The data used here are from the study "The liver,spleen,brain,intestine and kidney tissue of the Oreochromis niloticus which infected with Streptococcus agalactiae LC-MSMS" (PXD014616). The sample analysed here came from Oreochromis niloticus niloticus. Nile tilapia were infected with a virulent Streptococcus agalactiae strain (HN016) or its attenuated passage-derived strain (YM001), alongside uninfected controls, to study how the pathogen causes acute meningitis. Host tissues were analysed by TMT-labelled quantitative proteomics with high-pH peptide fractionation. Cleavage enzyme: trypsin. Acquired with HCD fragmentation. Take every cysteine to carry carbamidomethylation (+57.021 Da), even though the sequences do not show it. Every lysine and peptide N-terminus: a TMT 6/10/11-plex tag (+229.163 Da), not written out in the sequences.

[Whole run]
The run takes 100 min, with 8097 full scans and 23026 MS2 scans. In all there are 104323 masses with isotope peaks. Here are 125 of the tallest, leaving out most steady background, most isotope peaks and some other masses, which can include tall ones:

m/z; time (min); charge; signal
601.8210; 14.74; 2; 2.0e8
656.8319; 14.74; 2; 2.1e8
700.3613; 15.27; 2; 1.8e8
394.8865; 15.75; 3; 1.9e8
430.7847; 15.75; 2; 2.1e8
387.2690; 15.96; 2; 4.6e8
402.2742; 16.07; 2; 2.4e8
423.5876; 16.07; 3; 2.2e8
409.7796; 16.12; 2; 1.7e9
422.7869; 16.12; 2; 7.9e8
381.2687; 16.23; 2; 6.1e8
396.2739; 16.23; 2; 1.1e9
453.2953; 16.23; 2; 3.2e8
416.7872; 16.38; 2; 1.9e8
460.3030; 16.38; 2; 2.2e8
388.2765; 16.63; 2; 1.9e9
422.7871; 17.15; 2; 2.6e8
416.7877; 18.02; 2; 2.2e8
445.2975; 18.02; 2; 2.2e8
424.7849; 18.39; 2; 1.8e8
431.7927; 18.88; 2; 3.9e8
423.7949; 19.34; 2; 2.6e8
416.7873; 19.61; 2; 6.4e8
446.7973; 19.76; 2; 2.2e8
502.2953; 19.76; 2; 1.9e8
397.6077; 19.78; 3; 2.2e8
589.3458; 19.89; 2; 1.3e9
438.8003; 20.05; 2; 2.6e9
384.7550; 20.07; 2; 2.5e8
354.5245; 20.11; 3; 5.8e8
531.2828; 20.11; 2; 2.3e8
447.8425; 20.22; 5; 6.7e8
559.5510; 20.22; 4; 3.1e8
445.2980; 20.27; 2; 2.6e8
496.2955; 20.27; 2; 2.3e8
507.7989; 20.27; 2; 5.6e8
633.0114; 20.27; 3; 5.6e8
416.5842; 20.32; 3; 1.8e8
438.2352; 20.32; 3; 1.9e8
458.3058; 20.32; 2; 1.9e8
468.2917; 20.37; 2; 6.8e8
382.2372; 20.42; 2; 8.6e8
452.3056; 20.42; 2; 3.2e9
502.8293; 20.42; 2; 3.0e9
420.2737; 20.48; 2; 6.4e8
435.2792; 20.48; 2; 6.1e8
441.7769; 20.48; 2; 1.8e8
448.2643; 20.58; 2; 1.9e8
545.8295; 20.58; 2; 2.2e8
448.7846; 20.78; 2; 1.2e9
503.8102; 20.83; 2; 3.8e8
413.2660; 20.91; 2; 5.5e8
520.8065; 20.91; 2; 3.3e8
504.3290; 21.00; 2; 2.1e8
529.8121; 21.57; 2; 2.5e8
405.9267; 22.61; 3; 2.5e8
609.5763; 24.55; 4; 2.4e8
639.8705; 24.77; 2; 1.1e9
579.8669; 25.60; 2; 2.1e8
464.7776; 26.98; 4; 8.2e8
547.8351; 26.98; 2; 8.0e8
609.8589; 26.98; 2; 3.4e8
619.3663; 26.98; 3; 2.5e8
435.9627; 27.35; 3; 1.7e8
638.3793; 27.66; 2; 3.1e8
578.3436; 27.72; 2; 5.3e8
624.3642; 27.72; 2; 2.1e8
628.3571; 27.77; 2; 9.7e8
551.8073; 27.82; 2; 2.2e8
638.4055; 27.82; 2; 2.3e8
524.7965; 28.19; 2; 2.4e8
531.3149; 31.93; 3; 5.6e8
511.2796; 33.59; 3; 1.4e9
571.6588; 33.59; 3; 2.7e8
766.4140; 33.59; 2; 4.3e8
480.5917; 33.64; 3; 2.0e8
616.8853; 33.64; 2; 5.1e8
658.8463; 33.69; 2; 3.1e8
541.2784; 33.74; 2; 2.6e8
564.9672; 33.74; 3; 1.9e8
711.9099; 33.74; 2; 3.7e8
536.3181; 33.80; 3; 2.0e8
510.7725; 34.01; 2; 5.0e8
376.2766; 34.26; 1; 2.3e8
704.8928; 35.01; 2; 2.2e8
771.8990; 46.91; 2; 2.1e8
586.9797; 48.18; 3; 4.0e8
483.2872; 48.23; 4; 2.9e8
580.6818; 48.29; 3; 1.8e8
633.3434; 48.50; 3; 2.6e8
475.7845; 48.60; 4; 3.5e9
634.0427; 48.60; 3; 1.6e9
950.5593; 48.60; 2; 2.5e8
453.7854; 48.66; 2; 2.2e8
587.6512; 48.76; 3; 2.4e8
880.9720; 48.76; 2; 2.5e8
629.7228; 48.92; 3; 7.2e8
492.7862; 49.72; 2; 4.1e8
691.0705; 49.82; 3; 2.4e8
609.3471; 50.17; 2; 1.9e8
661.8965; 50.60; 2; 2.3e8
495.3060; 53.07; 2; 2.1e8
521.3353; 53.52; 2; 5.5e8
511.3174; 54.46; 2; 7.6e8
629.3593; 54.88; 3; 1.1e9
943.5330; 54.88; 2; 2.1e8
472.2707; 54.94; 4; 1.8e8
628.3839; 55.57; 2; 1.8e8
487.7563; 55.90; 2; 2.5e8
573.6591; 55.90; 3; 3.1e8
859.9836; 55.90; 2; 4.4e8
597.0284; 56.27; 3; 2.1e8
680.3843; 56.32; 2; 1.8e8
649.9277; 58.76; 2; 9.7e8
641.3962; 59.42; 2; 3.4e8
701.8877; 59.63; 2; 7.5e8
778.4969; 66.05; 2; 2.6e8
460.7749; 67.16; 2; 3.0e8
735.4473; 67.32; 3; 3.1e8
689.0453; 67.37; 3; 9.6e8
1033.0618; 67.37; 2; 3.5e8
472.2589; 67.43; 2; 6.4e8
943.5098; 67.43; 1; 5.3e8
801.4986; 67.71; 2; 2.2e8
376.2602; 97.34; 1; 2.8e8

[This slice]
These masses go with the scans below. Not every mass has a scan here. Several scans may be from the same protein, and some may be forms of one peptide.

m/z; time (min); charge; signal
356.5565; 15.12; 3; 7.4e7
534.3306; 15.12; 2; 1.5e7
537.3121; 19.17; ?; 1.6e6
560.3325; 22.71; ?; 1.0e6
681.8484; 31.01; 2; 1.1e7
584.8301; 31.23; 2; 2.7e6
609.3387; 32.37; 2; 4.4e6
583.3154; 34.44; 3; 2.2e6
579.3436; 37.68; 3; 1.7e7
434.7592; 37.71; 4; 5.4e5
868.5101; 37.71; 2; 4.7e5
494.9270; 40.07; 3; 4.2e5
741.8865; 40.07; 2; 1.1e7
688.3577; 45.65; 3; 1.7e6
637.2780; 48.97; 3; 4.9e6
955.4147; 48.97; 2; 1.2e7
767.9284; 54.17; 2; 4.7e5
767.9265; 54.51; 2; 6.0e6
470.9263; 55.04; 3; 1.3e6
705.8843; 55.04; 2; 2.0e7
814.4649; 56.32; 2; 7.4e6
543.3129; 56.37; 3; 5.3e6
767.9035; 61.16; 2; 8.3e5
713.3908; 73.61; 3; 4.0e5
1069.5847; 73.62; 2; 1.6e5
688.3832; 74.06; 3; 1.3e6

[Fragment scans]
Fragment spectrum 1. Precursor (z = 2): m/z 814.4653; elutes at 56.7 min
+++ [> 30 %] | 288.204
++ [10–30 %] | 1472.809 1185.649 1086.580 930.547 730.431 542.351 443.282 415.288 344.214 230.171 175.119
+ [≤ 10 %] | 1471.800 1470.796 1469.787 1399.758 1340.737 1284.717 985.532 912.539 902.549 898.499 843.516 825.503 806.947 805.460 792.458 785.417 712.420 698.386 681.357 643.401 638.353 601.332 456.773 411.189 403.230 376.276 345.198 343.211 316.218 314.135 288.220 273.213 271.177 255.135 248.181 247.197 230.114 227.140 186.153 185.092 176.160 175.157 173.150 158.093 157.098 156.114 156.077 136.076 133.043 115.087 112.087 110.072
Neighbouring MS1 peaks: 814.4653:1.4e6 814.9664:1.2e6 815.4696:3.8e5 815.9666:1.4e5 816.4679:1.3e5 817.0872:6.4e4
Shortlist:
* NVVTSLSPPTDLR | 0.99
Identified fragments:
175.12 y1
288.20 y2
403.23 y3
601.33 y5
698.39 y6
785.42 y7
898.50 y8
985.53 y9
1086.58 y10
1185.65 y11
1284.72 y12
344.21 b1
443.28 b2
542.35 b3
643.40 b4
730.43 b5
843.52 b6
930.55 b7
1340.74 b11
158.09 y1-NH3
271.18 y2-NH3
681.36 y6-NH3
712.42 b5-H2O
825.50 b6-H2O
912.54 b7-H2O
316.22 a1
415.29 a2
902.55 a7
805.46 prec-H2O^2
157.10 int SP-CO
185.09 int SP
314.14 int PTD
411.19 int PPTD
112.09 immonium R-NH3
230.17 intact tag

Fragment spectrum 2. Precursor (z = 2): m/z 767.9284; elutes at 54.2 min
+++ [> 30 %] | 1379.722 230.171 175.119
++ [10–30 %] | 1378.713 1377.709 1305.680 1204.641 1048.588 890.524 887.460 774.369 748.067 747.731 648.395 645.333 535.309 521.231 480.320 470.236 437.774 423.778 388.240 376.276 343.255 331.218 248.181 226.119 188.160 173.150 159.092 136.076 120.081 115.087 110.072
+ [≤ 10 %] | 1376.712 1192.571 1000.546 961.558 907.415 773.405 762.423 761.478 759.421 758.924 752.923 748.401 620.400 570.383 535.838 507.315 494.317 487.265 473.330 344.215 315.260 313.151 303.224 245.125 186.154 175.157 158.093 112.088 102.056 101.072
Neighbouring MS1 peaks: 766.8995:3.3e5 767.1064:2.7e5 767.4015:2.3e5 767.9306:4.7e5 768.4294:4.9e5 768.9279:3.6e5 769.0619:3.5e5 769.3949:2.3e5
Shortlist:
* TGFLIEASPQSR | 0.99
Identified fragments:
175.12 y1
487.27 y4
645.33 y6
774.37 y7
887.46 y8
1000.55 y9
1204.64 y11
331.22 b1
388.24 b2
535.31 b3
648.40 b4
761.48 b5
890.52 b6
961.56 b7
1048.59 b8
158.09 y1-NH3
245.13 y2-NH3
470.24 y4-NH3
303.22 a1
507.32 a3
620.40 a4
758.92 prec-H2O^2
759.42 prec-NH3^2
313.15 int SPQ
101.07 immonium Q
102.06 immonium E
112.09 immonium R-NH3
120.08 immonium F
230.17 intact tag

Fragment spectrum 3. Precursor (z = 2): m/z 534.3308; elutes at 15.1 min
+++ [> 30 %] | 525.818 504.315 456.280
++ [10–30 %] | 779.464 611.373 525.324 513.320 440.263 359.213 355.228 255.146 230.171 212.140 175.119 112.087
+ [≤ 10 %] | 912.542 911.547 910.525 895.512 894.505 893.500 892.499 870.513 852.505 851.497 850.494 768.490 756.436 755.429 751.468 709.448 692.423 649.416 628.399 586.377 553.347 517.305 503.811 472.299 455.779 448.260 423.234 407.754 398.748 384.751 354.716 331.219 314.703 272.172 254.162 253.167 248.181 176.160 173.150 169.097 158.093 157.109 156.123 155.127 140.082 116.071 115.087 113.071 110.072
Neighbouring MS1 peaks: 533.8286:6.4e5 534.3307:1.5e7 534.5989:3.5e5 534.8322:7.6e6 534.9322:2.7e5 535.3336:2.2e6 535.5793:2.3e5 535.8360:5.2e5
Shortlist:
* ELRPAPR | 0.95
Identified fragments:
175.12 y1
272.17 y2
440.26 y4
709.45 y6
355.23 y6^2
359.21 b1
472.30 b2
628.40 b3
398.75 b5^2
157.11 y1-H2O
158.09 y1-NH3
254.16 y2-H2O
255.15 y2-NH3
423.23 y4-NH3
692.42 y6-NH3
611.37 b3-NH3
354.72 b4-NH3^2
779.46 b5-NH3
331.22 a1
525.32 prec-H2O^2
525.82 prec-NH3^2
169.10 int PA
112.09 immonium R-NH3
230.17 intact tag

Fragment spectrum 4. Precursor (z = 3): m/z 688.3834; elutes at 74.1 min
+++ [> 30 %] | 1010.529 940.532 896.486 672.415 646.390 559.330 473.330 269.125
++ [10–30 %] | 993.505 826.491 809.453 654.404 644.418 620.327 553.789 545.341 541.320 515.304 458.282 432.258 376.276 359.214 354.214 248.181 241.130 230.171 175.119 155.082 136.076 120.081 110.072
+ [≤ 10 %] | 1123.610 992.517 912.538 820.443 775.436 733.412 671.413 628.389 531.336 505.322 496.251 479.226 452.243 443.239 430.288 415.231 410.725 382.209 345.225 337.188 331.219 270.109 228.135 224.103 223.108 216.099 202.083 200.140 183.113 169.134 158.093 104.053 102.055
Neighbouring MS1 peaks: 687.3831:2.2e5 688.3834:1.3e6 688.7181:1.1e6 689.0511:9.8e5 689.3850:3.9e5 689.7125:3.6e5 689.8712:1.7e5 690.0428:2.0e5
Shortlist:
* EVTIPGNINSYTISGLR | 0.99
Identified fragments:
175.12 y1
345.23 y3
432.26 y4
545.34 y5
646.39 y6
809.45 y7
896.49 y8
1010.53 y9
1123.61 y10
359.21 b1
458.28 b2
559.33 b3
672.42 b4
826.49 b6
940.53 b7
158.09 y1-NH3
415.23 y4-NH3
992.52 y9-H2O
993.51 y9-NH3
541.32 b3-H2O
654.40 b4-H2O
331.22 a1
430.29 a2
531.34 a3
644.42 a4
912.54 a7
155.08 int PG
200.14 int NI-CO
202.08 int NS
228.14 int NI
269.13 int PGN
382.21 int IPGN
496.25 int PGNIN
102.06 immonium E
136.08 immonium Y
230.17 intact tag

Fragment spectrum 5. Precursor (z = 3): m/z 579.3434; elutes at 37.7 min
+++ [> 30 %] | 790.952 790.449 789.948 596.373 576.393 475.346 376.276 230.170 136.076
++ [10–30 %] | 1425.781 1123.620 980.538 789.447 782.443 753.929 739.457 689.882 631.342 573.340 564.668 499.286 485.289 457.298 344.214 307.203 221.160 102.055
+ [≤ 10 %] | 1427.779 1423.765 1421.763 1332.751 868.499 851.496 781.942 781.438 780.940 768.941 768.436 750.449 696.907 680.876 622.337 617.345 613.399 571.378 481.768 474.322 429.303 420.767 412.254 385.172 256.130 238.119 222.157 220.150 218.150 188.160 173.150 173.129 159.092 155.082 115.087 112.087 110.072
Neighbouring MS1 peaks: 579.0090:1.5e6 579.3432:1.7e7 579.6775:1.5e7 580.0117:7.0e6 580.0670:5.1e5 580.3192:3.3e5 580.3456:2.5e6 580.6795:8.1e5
Shortlist:
* NLRPGTEYTVK | 0.99
Identified fragments:
376.28 y1
475.35 y2
576.39 y3
739.46 y4
868.50 y5
1123.62 y8
696.91 y10^2
344.21 b1
457.30 b2
613.40 b3
307.20 b3^2
499.29 b7^2
631.34 b9^2
680.88 b10^2
596.37 b3-NH3
750.45 b5-NH3
851.50 b6-NH3
980.54 b7-NH3
622.34 b9-H2O^2
429.30 a2
573.34 prec-H2O^3
155.08 int PG
238.12 int PGT-H2O
256.13 int PGT
385.17 int PGTE
102.06 immonium E
112.09 immonium R-NH3
136.08 immonium Y
230.17 intact tag

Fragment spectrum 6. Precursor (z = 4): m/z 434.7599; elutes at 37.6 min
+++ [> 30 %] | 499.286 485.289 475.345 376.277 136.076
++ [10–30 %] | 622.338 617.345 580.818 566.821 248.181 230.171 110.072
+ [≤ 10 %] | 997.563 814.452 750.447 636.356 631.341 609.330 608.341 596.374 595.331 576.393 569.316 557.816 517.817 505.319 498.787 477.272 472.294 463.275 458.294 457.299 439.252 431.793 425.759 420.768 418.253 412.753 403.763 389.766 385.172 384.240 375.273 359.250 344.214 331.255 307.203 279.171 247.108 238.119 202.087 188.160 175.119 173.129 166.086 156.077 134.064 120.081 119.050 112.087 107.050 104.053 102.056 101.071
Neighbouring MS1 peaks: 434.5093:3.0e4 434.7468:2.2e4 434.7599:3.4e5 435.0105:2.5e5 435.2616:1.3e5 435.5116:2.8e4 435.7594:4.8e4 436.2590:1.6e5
Same neutral mass as scan 5, at another charge and at about the same time. The peaks in common include scan 5's b1, b2, b3^2, b7^2, b9^2, y1, y2 and y3.
Shortlist:
* NLRPGTEYTVK | 0.99
Identified fragments:
376.28 y1
475.35 y2
576.39 y3
344.21 b1
457.30 b2
307.20 b3^2
384.24 b5^2
997.56 b7
499.29 b7^2
580.82 b8^2
631.34 b9^2
359.25 y1-NH3
596.37 b3-NH3
750.45 b5-NH3
425.76 b6-H2O^2
622.34 b9-H2O^2
385.17 int PGTE
102.06 immonium E
112.09 immonium R-NH3
136.08 immonium Y
230.17 intact tag

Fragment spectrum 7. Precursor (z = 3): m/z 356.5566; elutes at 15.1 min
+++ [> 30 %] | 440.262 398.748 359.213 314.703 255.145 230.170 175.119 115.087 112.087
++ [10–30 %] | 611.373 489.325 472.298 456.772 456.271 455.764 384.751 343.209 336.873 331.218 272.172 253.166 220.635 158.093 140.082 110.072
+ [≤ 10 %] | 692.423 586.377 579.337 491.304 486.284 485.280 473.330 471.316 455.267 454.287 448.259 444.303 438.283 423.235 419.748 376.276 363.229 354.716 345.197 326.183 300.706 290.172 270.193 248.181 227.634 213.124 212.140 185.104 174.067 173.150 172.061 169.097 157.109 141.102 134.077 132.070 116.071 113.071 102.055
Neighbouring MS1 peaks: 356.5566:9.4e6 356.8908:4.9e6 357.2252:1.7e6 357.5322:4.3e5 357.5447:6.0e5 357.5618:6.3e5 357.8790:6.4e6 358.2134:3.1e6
Same neutral mass as scan 3, at another charge and at about the same time. Recurring here: that scan's b1, b2, b5^2, y1, y2 and y4.
Shortlist:
* ELRPAPR | 0.99
Identified fragments:
175.12 y1
272.17 y2
343.21 y3
440.26 y4
220.64 y4^2
359.21 b1
472.30 b2
314.70 b3^2
363.23 b4^2
398.75 b5^2
157.11 y1-H2O
158.09 y1-NH3
255.15 y2-NH3
326.18 y3-NH3
423.24 y4-NH3
579.34 y5-NH3
290.17 y5-NH3^2
692.42 y6-NH3
454.29 b2-H2O
611.37 b3-NH3
354.72 b4-NH3^2
331.22 a1
444.30 a2
141.10 int PA-CO
169.10 int PA
270.19 int LR
438.28 int LRPA
102.06 immonium E
112.09 immonium R-NH3
230.17 intact tag

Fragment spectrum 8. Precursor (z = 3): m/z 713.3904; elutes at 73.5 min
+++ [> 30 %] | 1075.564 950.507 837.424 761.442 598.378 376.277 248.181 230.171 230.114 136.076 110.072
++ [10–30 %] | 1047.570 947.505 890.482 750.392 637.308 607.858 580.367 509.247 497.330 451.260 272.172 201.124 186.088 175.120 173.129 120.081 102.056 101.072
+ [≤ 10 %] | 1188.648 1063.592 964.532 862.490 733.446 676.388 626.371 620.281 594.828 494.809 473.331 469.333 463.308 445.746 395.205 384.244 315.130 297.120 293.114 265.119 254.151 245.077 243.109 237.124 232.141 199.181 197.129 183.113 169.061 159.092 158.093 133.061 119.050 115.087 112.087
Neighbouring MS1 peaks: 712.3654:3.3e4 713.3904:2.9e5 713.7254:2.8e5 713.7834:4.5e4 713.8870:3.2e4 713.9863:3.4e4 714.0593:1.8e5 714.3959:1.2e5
Shortlist:
* PGITYEGQLISIQNYGR | 0.99
Identified fragments:
175.12 y1
232.14 y2
395.21 y3
509.25 y4
637.31 y5
750.39 y6
837.42 y7
950.51 y8
1063.59 y9
384.24 b2
497.33 b3
598.38 b4
761.44 b5
890.48 b6
947.51 b7
1075.56 b8
1188.65 b9
158.09 y1-NH3
620.28 y5-NH3
580.37 b4-H2O
469.33 a3
733.45 a5
862.49 a6
1047.57 a8
173.13 int IS-CO
183.11 int IS-H2O
186.09 int GQ
201.12 int IS
237.12 int TY-CO
243.11 int QN
265.12 int TY
293.11 int YE
297.12 int EGQ-H2O
315.13 int EGQ
101.07 immonium Q
102.06 immonium E
112.09 immonium R-NH3
136.08 immonium Y
230.17 intact tag

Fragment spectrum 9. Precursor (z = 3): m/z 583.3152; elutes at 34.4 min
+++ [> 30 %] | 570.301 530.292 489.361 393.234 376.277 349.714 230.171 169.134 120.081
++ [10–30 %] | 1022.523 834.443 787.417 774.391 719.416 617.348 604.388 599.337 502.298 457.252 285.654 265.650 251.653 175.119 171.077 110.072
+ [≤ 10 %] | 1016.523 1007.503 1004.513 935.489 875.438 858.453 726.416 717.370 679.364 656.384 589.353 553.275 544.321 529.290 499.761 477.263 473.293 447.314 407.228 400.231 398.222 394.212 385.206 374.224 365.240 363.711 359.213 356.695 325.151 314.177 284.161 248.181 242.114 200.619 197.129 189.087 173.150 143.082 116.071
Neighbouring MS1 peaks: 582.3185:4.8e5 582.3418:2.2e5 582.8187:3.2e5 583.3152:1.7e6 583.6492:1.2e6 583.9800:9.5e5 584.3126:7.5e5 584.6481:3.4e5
Shortlist:
* YHPVSTDN[Deamidated]DIK | 0.99
Identified fragments:
376.28 y1
489.36 y2
604.39 y3
719.42 y4
834.44 y5
935.49 y6
1022.52 y7
393.23 b1
530.29 b2
265.65 b2^2
314.18 b3^2
726.42 b4
363.71 b4^2
407.23 b5^2
1004.51 y7-H2O
398.22 b5-H2O^2
365.24 a1
502.30 a2
169.13 int PV-CO
171.08 int ST-H2O
189.09 int ST
197.13 int PV
284.16 int PVS
385.21 int PVST
110.07 immonium H
230.17 intact tag

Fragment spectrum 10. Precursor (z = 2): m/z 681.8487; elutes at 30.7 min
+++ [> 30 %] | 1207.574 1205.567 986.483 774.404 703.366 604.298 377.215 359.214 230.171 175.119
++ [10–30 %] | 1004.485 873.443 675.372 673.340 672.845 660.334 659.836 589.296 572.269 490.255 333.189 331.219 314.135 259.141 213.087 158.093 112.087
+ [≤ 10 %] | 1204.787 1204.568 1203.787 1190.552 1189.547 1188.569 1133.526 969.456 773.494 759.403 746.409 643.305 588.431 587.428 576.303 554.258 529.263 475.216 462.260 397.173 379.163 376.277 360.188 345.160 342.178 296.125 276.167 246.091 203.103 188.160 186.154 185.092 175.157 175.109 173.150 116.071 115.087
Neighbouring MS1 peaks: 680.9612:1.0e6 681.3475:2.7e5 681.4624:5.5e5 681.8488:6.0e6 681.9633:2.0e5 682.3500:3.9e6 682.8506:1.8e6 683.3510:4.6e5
Shortlist:
* EMNVAPDTTR | 0.99
Identified fragments:
175.12 y1
276.17 y2
377.22 y3
589.30 y5
660.33 y6
759.40 y7
873.44 y8
1004.49 y9
359.21 b1
490.26 b2
604.30 b3
703.37 b4
774.40 b5
986.48 b7
1188.57 b9
158.09 y1-NH3
259.14 y2-NH3
360.19 y3-NH3
475.22 y4-NH3
572.27 y5-NH3
643.31 y6-NH3
969.46 b7-NH3
331.22 a1
462.26 a2
576.30 a3
675.37 a4
746.41 a5
672.85 prec-H2O^2
673.34 prec-NH3^2
175.11 int TT-CO
185.09 int PD-CO
203.10 int TT
213.09 int PD
246.09 int MN
296.13 int PDT-H2O
314.14 int PDT
345.16 int MNV
112.09 immonium R-NH3
230.17 intact tag

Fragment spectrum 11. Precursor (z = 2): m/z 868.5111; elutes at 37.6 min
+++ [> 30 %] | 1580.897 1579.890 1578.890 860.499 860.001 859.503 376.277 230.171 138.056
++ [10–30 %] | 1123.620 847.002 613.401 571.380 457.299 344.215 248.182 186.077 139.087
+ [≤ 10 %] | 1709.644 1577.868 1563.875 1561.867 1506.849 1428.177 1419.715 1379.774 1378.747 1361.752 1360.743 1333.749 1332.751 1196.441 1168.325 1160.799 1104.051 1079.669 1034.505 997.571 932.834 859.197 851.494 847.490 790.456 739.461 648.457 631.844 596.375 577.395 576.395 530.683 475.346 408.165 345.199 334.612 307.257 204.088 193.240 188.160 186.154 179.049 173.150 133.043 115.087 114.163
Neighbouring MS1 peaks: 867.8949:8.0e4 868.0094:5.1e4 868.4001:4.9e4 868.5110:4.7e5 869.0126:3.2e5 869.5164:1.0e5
Same neutral mass as scan 5, at another charge and at about the same time. Recurring here: scan 5's b1, b2, b3, y1, y2, y3, y4 and y8.
Shortlist:
* NLRPGTEYTVK | 0.99
Identified fragments:
376.28 y1
475.35 y2
576.40 y3
739.46 y4
1123.62 y8
344.22 b1
457.30 b2
613.40 b3
997.57 b7
1360.74 b10
631.84 y9-NH3^2
596.38 b3-NH3
851.49 b6-NH3
1332.75 a10
859.50 prec-H2O^2
860.00 prec-NH3^2
230.17 intact tag
860.50 prec-NH3^2 13C
1333.75 a10 13C
1361.75 b10 13C

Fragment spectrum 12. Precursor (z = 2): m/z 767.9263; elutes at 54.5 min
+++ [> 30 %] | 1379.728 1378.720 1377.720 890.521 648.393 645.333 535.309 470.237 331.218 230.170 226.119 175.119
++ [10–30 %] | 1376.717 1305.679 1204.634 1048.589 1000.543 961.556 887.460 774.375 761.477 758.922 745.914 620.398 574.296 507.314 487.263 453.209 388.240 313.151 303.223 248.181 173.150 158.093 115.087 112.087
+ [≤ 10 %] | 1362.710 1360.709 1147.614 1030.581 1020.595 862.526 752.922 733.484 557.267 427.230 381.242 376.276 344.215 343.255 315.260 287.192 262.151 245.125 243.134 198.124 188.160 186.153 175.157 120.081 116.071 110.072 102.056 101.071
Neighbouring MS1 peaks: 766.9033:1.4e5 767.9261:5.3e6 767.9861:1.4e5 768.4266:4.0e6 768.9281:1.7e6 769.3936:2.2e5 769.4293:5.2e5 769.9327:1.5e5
Same precursor as scan 2 and at about the same time. The peaks in common include that scan's b8, y1, y4, y6, y7, y8, y9 and y11.
Shortlist:
* TGFLIEASPQSR | 0.99
Identified fragments:
175.12 y1
262.15 y2
487.26 y4
574.30 y5
645.33 y6
774.38 y7
887.46 y8
1000.54 y9
1147.61 y10
1204.63 y11
331.22 b1
388.24 b2
535.31 b3
648.39 b4
761.48 b5
890.52 b6
961.56 b7
1048.59 b8
158.09 y1-NH3
245.13 y2-NH3
470.24 y4-NH3
557.27 y5-NH3
1030.58 b8-H2O
303.22 a1
507.31 a3
620.40 a4
733.48 a5
862.53 a6
1020.60 a8
758.92 prec-H2O^2
198.12 int PQ-CO
226.12 int PQ
243.13 int IE
313.15 int SPQ
101.07 immonium Q
102.06 immonium E
112.09 immonium R-NH3
120.08 immonium F
230.17 intact tag

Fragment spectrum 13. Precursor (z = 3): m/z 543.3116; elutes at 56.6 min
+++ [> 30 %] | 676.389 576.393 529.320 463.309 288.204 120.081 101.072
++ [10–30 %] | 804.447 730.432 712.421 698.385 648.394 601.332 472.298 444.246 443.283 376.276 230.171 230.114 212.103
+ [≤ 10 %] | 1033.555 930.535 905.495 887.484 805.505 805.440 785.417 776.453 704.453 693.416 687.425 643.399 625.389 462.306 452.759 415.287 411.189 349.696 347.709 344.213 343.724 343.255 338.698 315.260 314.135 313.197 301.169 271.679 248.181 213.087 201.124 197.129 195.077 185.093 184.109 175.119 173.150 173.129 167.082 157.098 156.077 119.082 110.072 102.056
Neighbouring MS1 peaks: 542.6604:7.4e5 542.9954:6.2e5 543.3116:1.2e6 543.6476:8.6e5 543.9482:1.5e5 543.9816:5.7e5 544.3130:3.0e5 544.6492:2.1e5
Same neutral mass as scan 1, at another charge and at about the same time. Recurring here: that scan's b2, b4, b5, y1, y2, y5, y6 and y7.
Shortlist:
* NVVTSLSPPTDLR | 0.99
Identified fragments:
175.12 y1
288.20 y2
601.33 y5
301.17 y5^2
698.39 y6
349.70 y6^2
785.42 y7
344.21 b1
443.28 b2
643.40 b4
730.43 b5
625.39 b4-H2O
712.42 b5-H2O
415.29 a2
314.14 int PTD
411.19 int PPTD
230.17 intact tag

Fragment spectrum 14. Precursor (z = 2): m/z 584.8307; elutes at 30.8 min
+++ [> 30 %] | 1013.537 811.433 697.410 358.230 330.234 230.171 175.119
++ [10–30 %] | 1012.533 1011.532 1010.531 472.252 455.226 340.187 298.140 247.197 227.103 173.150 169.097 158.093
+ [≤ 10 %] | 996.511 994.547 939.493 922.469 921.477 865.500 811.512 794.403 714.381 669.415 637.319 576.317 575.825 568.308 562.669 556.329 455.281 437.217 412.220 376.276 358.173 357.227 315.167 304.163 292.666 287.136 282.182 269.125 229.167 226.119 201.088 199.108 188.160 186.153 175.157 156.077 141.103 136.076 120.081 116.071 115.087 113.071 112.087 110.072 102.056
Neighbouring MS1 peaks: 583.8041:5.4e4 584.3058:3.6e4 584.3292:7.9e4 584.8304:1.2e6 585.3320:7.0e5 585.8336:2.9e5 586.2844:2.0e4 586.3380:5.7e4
Shortlist:
* QPELPAER | 0.95
Identified fragments:
175.12 y1
304.16 y2
472.25 y4
714.38 y6
811.43 y7
358.23 b1
455.28 b2
697.41 b4
865.50 b6
994.55 b7
158.09 y1-NH3
287.14 y2-NH3
358.17 y3-NH3
455.23 y4-NH3
568.31 y5-NH3
794.40 y7-NH3
330.23 a1
556.33 a3
669.42 a4
575.83 prec-H2O^2
576.32 prec-NH3^2
141.10 int PA-CO
169.10 int PA
199.11 int PE-CO
201.09 int AE
227.10 int PE
282.18 int LPA
298.14 int PAE
340.19 int PEL
637.32 int PELPAE
102.06 immonium E
112.09 immonium R-NH3
230.17 intact tag

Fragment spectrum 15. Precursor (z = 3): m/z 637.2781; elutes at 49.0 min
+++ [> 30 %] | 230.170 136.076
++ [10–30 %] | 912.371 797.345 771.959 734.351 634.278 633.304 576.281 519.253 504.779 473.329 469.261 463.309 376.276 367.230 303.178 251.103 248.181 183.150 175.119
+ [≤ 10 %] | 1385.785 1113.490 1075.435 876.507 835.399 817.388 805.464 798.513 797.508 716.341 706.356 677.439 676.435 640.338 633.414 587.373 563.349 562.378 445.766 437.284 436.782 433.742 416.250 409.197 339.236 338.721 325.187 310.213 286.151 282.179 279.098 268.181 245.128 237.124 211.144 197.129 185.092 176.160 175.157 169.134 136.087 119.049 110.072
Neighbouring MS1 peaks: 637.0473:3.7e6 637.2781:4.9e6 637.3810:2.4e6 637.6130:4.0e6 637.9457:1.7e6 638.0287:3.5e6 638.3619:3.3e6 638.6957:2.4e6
Shortlist:
* WCGTTYDYDSEQR | 0.99
Identified fragments:
175.12 y1
303.18 y2
519.25 y4
634.28 y5
797.35 y6
912.37 y7
1075.44 y8
416.25 b1
576.28 b2
633.30 b3
734.35 b4
835.40 b5
1113.49 b7
286.15 y2-NH3
716.34 b4-H2O
817.39 b5-H2O
706.36 a4
136.08 immonium Y
230.17 intact tag

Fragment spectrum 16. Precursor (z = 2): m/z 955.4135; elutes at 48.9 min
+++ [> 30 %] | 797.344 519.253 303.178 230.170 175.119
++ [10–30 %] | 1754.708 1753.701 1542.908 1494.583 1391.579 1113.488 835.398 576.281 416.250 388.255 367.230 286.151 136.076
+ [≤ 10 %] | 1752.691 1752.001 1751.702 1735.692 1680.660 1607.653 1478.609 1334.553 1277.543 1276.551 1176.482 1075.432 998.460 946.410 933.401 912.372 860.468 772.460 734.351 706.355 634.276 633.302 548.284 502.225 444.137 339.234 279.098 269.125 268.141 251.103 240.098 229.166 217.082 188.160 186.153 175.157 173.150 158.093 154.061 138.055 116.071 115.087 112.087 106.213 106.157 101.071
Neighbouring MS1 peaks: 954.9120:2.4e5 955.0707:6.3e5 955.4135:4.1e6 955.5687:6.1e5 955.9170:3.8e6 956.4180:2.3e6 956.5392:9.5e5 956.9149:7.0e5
The same neutral mass as scan 15, at another charge and at about the same time. The peaks in common include scan 15's b7, y1, y2, y4, y5, y6, y7 and y8.
Shortlist:
* WCGTTYDYDSEQR | 0.99
Identified fragments:
175.12 y1
303.18 y2
519.25 y4
634.28 y5
797.34 y6
912.37 y7
1075.43 y8
1176.48 y9
1334.55 y11
1494.58 y12
416.25 b1
576.28 b2
633.30 b3
734.35 b4
835.40 b5
998.46 b6
1113.49 b7
1276.55 b8
1391.58 b9
1478.61 b10
1607.65 b11
158.09 y1-NH3
286.15 y2-NH3
502.23 y4-NH3
388.26 a1
548.28 a2
706.36 a4
946.41 prec-H2O^2
217.08 int SE
251.10 int YD-CO
279.10 int YD
101.07 immonium Q
112.09 immonium R-NH3
136.08 immonium Y
230.17 intact tag

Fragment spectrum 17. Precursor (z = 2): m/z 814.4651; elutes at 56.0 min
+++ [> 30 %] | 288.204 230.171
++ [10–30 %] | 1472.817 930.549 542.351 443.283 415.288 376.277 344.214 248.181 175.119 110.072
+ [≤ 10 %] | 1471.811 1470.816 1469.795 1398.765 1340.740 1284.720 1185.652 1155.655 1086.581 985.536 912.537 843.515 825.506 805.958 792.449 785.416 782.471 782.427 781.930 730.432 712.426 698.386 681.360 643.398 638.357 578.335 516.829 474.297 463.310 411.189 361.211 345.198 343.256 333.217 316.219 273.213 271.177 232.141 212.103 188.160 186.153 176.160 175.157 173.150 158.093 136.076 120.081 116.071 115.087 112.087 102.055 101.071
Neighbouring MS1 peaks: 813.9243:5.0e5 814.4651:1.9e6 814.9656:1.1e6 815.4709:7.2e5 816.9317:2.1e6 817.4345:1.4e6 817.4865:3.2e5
The same precursor as scan 1. The peaks in common include that scan's y1, y2, y6, y7, y9, y10, y11 and y12.
Shortlist:
* NVVTSLSPPTDLR | 0.99
Identified fragments:
175.12 y1
288.20 y2
698.39 y6
785.42 y7
985.54 y9
1086.58 y10
1185.65 y11
1284.72 y12
344.21 b1
443.28 b2
542.35 b3
643.40 b4
730.43 b5
843.52 b6
930.55 b7
1340.74 b11
158.09 y1-NH3
271.18 y2-NH3
681.36 y6-NH3
712.43 b5-H2O
825.51 b6-H2O
912.54 b7-H2O
316.22 a1
415.29 a2
805.96 prec-NH3^2
411.19 int PPTD
112.09 immonium R-NH3
230.17 intact tag

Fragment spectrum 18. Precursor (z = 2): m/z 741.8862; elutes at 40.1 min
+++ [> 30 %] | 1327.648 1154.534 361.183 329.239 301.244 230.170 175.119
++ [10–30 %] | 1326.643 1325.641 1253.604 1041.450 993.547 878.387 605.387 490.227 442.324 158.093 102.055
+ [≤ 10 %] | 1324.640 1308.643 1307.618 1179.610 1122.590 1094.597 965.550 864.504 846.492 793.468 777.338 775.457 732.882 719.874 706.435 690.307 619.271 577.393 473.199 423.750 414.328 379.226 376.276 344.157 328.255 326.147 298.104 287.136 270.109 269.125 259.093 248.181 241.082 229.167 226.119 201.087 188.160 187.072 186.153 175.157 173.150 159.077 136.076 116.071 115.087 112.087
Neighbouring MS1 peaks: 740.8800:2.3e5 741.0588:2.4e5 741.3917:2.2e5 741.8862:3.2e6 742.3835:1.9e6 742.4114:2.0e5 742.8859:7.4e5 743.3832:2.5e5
Shortlist:
* VLYTSAEEGER | 0.99
Identified fragments:
175.12 y1
361.18 y3
490.23 y4
619.27 y5
690.31 y6
777.34 y7
878.39 y8
1041.45 y9
1154.53 y10
329.24 b1
442.32 b2
605.39 b3
706.44 b4
793.47 b5
864.50 b6
993.55 b7
1122.59 b8
1179.61 b9
1308.64 b10
158.09 y1-NH3
287.14 y2-NH3
344.16 y3-NH3
473.20 y4-NH3
775.46 b5-H2O
846.49 b6-H2O
301.24 a1
414.33 a2
577.39 a3
965.55 a7
1094.60 a8
732.88 prec-H2O^2
159.08 int SA
187.07 int EG
201.09 int AE
241.08 int EE-H2O
259.09 int EE
102.06 immonium E
112.09 immonium R-NH3
136.08 immonium Y
230.17 intact tag

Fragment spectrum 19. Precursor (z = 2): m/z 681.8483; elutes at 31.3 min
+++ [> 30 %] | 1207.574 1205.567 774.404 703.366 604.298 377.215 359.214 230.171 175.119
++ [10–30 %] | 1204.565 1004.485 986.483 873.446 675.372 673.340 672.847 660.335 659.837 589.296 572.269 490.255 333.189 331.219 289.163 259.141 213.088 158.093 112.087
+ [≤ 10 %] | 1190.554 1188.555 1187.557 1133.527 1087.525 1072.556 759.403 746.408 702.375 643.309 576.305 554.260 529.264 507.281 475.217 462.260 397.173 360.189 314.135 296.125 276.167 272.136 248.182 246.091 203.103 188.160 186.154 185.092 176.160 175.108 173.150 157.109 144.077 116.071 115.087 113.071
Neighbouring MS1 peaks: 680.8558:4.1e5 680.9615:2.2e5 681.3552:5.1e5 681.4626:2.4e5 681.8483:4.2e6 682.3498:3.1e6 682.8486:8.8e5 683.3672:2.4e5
The same precursor as scan 10. Recurring here: scan 10's y1, y2, y3, y5, y6, y7, y8 and y9.
Shortlist:
* EMNVAPDTTR | 0.99
Identified fragments:
175.12 y1
276.17 y2
377.22 y3
589.30 y5
660.34 y6
759.40 y7
873.45 y8
1004.49 y9
359.21 b1
490.26 b2
604.30 b3
703.37 b4
774.40 b5
986.48 b7
1087.53 b8
157.11 y1-H2O
158.09 y1-NH3
259.14 y2-NH3
360.19 y3-NH3
475.22 y4-NH3
572.27 y5-NH3
643.31 y6-NH3
331.22 a1
462.26 a2
576.31 a3
675.37 a4
746.41 a5
672.85 prec-H2O^2
673.34 prec-NH3^2
175.11 int TT-CO
185.09 int PD-CO
203.10 int TT
213.09 int PD
246.09 int MN
296.13 int PDT-H2O
314.14 int PDT
112.09 immonium R-NH3
230.17 intact tag

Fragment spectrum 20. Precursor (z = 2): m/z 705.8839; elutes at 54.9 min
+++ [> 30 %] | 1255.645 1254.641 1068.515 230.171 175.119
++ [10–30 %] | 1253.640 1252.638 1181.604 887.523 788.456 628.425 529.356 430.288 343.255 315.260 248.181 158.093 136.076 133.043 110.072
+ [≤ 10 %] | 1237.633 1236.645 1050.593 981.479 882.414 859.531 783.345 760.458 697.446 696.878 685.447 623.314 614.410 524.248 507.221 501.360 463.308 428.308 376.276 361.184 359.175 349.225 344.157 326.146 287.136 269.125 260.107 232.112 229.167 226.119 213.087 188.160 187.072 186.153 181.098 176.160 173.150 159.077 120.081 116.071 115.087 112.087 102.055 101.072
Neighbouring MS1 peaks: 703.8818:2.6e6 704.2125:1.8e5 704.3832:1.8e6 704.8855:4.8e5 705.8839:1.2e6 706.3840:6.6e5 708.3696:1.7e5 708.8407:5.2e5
Shortlist:
* ISVVCVYGER | 0.99
Identified fragments:
175.12 y1
361.18 y3
524.25 y4
623.31 y5
783.35 y6
882.41 y7
981.48 y8
1068.52 y9
343.26 b1
430.29 b2
529.36 b3
628.43 b4
788.46 b5
887.52 b6
1050.59 b7
1236.65 b9
158.09 y1-NH3
287.14 y2-NH3
344.16 y3-NH3
507.22 y4-NH3
315.26 a1
501.36 a3
760.46 a5
859.53 a6
696.88 prec-H2O^2
159.08 int GE-CO
187.07 int GE
232.11 int VC-CO
260.11 int VC
359.18 int VVC
102.06 immonium E
112.09 immonium R-NH3
133.04 immonium C(cam)
136.08 immonium Y
230.17 intact tag

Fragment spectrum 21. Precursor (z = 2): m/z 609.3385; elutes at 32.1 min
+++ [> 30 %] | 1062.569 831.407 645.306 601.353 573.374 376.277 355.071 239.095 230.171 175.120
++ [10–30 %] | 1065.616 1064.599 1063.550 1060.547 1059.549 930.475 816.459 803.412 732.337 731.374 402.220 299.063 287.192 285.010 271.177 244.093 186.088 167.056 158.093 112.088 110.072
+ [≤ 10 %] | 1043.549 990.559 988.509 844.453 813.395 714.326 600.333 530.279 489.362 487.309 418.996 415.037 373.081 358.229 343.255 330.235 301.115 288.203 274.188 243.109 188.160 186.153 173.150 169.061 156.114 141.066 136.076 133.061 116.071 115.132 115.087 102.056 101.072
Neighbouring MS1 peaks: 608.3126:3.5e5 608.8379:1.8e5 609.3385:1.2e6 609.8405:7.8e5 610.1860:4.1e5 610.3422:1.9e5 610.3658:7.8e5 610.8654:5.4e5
Shortlist:
* GDQDSVVLR | 0.99
Identified fragments:
175.12 y1
288.20 y2
573.37 y5
816.46 y7
287.19 b1
402.22 b2
530.28 b3
645.31 b4
732.34 b5
831.41 b6
930.48 b7
158.09 y1-NH3
271.18 y2-NH3
714.33 b5-H2O
813.40 b6-H2O
803.41 a6
600.33 prec-H2O^2
101.07 immonium Q
112.09 immonium R-NH3
230.17 intact tag

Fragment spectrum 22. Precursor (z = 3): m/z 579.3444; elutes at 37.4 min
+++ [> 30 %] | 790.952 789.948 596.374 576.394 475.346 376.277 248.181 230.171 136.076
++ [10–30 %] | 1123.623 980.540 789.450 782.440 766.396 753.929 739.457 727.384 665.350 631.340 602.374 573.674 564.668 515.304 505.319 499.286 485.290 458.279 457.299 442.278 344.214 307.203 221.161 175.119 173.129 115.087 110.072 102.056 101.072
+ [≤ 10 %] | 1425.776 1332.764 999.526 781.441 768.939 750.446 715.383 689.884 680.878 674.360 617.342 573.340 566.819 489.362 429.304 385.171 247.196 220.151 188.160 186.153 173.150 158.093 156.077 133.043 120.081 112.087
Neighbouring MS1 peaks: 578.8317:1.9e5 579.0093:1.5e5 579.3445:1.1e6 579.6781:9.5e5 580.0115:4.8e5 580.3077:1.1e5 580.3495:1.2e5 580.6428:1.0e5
The same neutral mass as scan 6, at another charge and at about the same time. The peaks in common include that scan's b1, b2, b3^2, b7^2, b9^2, y1, y2 and y3.
Shortlist:
* NLRPGTEYTVK | 0.99
Identified fragments:
376.28 y1
475.35 y2
576.39 y3
739.46 y4
1123.62 y8
344.21 b1
457.30 b2
307.20 b3^2
499.29 b7^2
631.34 b9^2
680.88 b10^2
596.37 b3-NH3
750.45 b5-NH3
980.54 b7-NH3
429.30 a2
573.34 prec-H2O^3
385.17 int PGTE
102.06 immonium E
112.09 immonium R-NH3
136.08 immonium Y
230.17 intact tag
573.67 prec-H2O^3 13C

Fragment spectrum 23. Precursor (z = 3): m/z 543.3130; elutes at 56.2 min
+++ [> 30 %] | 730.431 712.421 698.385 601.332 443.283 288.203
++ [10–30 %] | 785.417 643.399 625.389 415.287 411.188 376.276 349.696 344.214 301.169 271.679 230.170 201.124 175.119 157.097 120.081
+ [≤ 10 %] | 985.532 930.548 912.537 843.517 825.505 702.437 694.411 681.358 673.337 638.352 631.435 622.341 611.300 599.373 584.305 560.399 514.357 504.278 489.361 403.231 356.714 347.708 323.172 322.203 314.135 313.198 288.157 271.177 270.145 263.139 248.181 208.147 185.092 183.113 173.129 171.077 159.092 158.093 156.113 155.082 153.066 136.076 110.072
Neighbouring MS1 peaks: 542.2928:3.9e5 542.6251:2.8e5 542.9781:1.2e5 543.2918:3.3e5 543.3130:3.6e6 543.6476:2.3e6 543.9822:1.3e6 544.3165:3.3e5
Same neutral mass as scan 1, at another charge and at about the same time. Shared peaks include scan 1's b7, y1, y2, y3, y5, y6, y7 and y9.
Shortlist:
* NVVTSLSPPTDLR | 0.99
Identified fragments:
175.12 y1
288.20 y2
403.23 y3
504.28 y4
601.33 y5
301.17 y5^2
698.39 y6
349.70 y6^2
785.42 y7
985.53 y9
344.21 b1
443.28 b2
643.40 b4
730.43 b5
843.52 b6
930.55 b7
158.09 y1-NH3
271.18 y2-NH3
584.31 y5-NH3
681.36 y6-NH3
625.39 b4-H2O
712.42 b5-H2O
825.51 b6-H2O
912.54 b7-H2O
415.29 a2
514.36 a3
702.44 a5
157.10 int SP-CO
173.13 int VT-CO
183.11 int VT-H2O
185.09 int SP
201.12 int VT
270.15 int VTS-H2O
288.16 int VTS
314.14 int PTD
411.19 int PPTD
230.17 intact tag

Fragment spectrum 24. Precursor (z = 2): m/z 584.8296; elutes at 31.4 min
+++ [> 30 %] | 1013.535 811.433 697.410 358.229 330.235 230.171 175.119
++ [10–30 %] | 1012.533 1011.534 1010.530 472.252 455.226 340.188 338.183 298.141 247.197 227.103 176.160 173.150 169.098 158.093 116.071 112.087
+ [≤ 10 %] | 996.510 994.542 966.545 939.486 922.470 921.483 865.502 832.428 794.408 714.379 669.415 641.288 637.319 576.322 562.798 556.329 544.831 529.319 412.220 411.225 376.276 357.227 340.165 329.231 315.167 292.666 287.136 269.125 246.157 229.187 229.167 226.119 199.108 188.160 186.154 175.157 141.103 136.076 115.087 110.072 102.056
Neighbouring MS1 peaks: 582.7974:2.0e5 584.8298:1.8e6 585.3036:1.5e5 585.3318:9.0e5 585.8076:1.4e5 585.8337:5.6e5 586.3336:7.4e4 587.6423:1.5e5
The same precursor as scan 14. Recurring here: scan 14's b1, b4, b6, b7, y1, y4, y6 and y7.
Shortlist:
* QPELPAER | 0.95
Identified fragments:
175.12 y1
472.25 y4
714.38 y6
811.43 y7
358.23 b1
697.41 b4
865.50 b6
994.54 b7
158.09 y1-NH3
287.14 y2-NH3
455.23 y4-NH3
794.41 y7-NH3
330.24 a1
556.33 a3
669.42 a4
966.55 a7
576.32 prec-NH3^2
141.10 int PA-CO
169.10 int PA
199.11 int PE-CO
227.10 int PE
298.14 int PAE
340.19 int PEL
411.23 int ELPA
637.32 int PELPAE
102.06 immonium E
112.09 immonium R-NH3
230.17 intact tag

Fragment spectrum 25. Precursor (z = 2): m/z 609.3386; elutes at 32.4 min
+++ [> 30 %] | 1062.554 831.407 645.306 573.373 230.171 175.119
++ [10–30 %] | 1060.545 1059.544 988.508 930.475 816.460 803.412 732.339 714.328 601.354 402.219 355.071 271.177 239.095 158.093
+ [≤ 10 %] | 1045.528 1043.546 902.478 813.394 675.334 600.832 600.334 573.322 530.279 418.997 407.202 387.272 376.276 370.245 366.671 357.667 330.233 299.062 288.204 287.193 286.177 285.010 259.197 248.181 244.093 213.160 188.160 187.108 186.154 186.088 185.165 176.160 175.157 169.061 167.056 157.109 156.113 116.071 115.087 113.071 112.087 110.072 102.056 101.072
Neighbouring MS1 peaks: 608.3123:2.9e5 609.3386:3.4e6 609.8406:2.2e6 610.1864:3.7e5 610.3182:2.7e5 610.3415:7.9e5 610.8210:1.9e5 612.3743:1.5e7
Same precursor as scan 21 and at about the same time. The peaks in common include that scan's b4, b5, b6, b7, y1, y2, y5 and y7.
Shortlist:
* GDQDSVVLR | 0.99
Identified fragments:
175.12 y1
288.20 y2
387.27 y3
573.37 y5
816.46 y7
287.19 b1
402.22 b2
530.28 b3
645.31 b4
732.34 b5
831.41 b6
930.48 b7
157.11 y1-H2O
158.09 y1-NH3
271.18 y2-NH3
370.25 y3-NH3
714.33 b5-H2O
813.39 b6-H2O
259.20 a1
803.41 a6
902.48 a7
600.33 prec-H2O^2
600.83 prec-NH3^2
185.17 int VL-CO
187.11 int SV
213.16 int VL
244.09 int DQ
286.18 int SVV
101.07 immonium Q
112.09 immonium R-NH3
230.17 intact tag

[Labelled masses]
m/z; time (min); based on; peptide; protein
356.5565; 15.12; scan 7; ELRPAPR; FN1
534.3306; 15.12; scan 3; ELRPAPR; FN1
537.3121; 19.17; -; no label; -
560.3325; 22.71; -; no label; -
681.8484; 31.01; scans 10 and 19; EMNVAPDTTR; FN1
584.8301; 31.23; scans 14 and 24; QPELPAER; FN1
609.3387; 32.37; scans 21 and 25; GDQDSVVLR; FN1
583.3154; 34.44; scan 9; YHPVSTDN[Deamidated]DIK; FN1
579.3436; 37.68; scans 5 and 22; NLRPGTEYTVK; FN1
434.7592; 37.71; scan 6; NLRPGTEYTVK; FN1
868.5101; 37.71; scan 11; NLRPGTEYTVK; FN1
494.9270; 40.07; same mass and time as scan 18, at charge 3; VLYTSAEEGER; FN1
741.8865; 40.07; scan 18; VLYTSAEEGER; FN1
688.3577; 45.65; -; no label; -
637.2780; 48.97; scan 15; WCGTTYDYDSEQR; FN1
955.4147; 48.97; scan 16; WCGTTYDYDSEQR; FN1
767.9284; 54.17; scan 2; TGFLIEASPQSR; FN1
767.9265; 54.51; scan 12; TGFLIEASPQSR; FN1
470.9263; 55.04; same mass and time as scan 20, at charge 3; ISVVCVYGER; FN1
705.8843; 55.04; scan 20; ISVVCVYGER; FN1
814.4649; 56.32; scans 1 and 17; NVVTSLSPPTDLR; FN1
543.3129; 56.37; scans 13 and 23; NVVTSLSPPTDLR; FN1
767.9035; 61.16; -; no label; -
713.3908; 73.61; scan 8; PGITYEGQLISIQNYGR; FN1
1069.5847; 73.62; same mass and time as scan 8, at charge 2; PGITYEGQLISIQNYGR; FN1
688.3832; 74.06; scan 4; EVTIPGNINSYTISGLR; FN1

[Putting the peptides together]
- Scans 1, 2, 3, 4, 5, 6, 7, 8, 9, 10, 11, 12, 13, 14, 15, 16, 17, 18, 19, 20, 21, 22, 23, 24 and 25: 13 peptides of Fibronectin (FN1, A0A669EPQ0). These scans cover residues 287-294, 433-445, 645-678, 1155-1167, 1381-1391, 1415-1424, 1742-1779, 1845-1854 and 1920-1931 of its 2401 residues.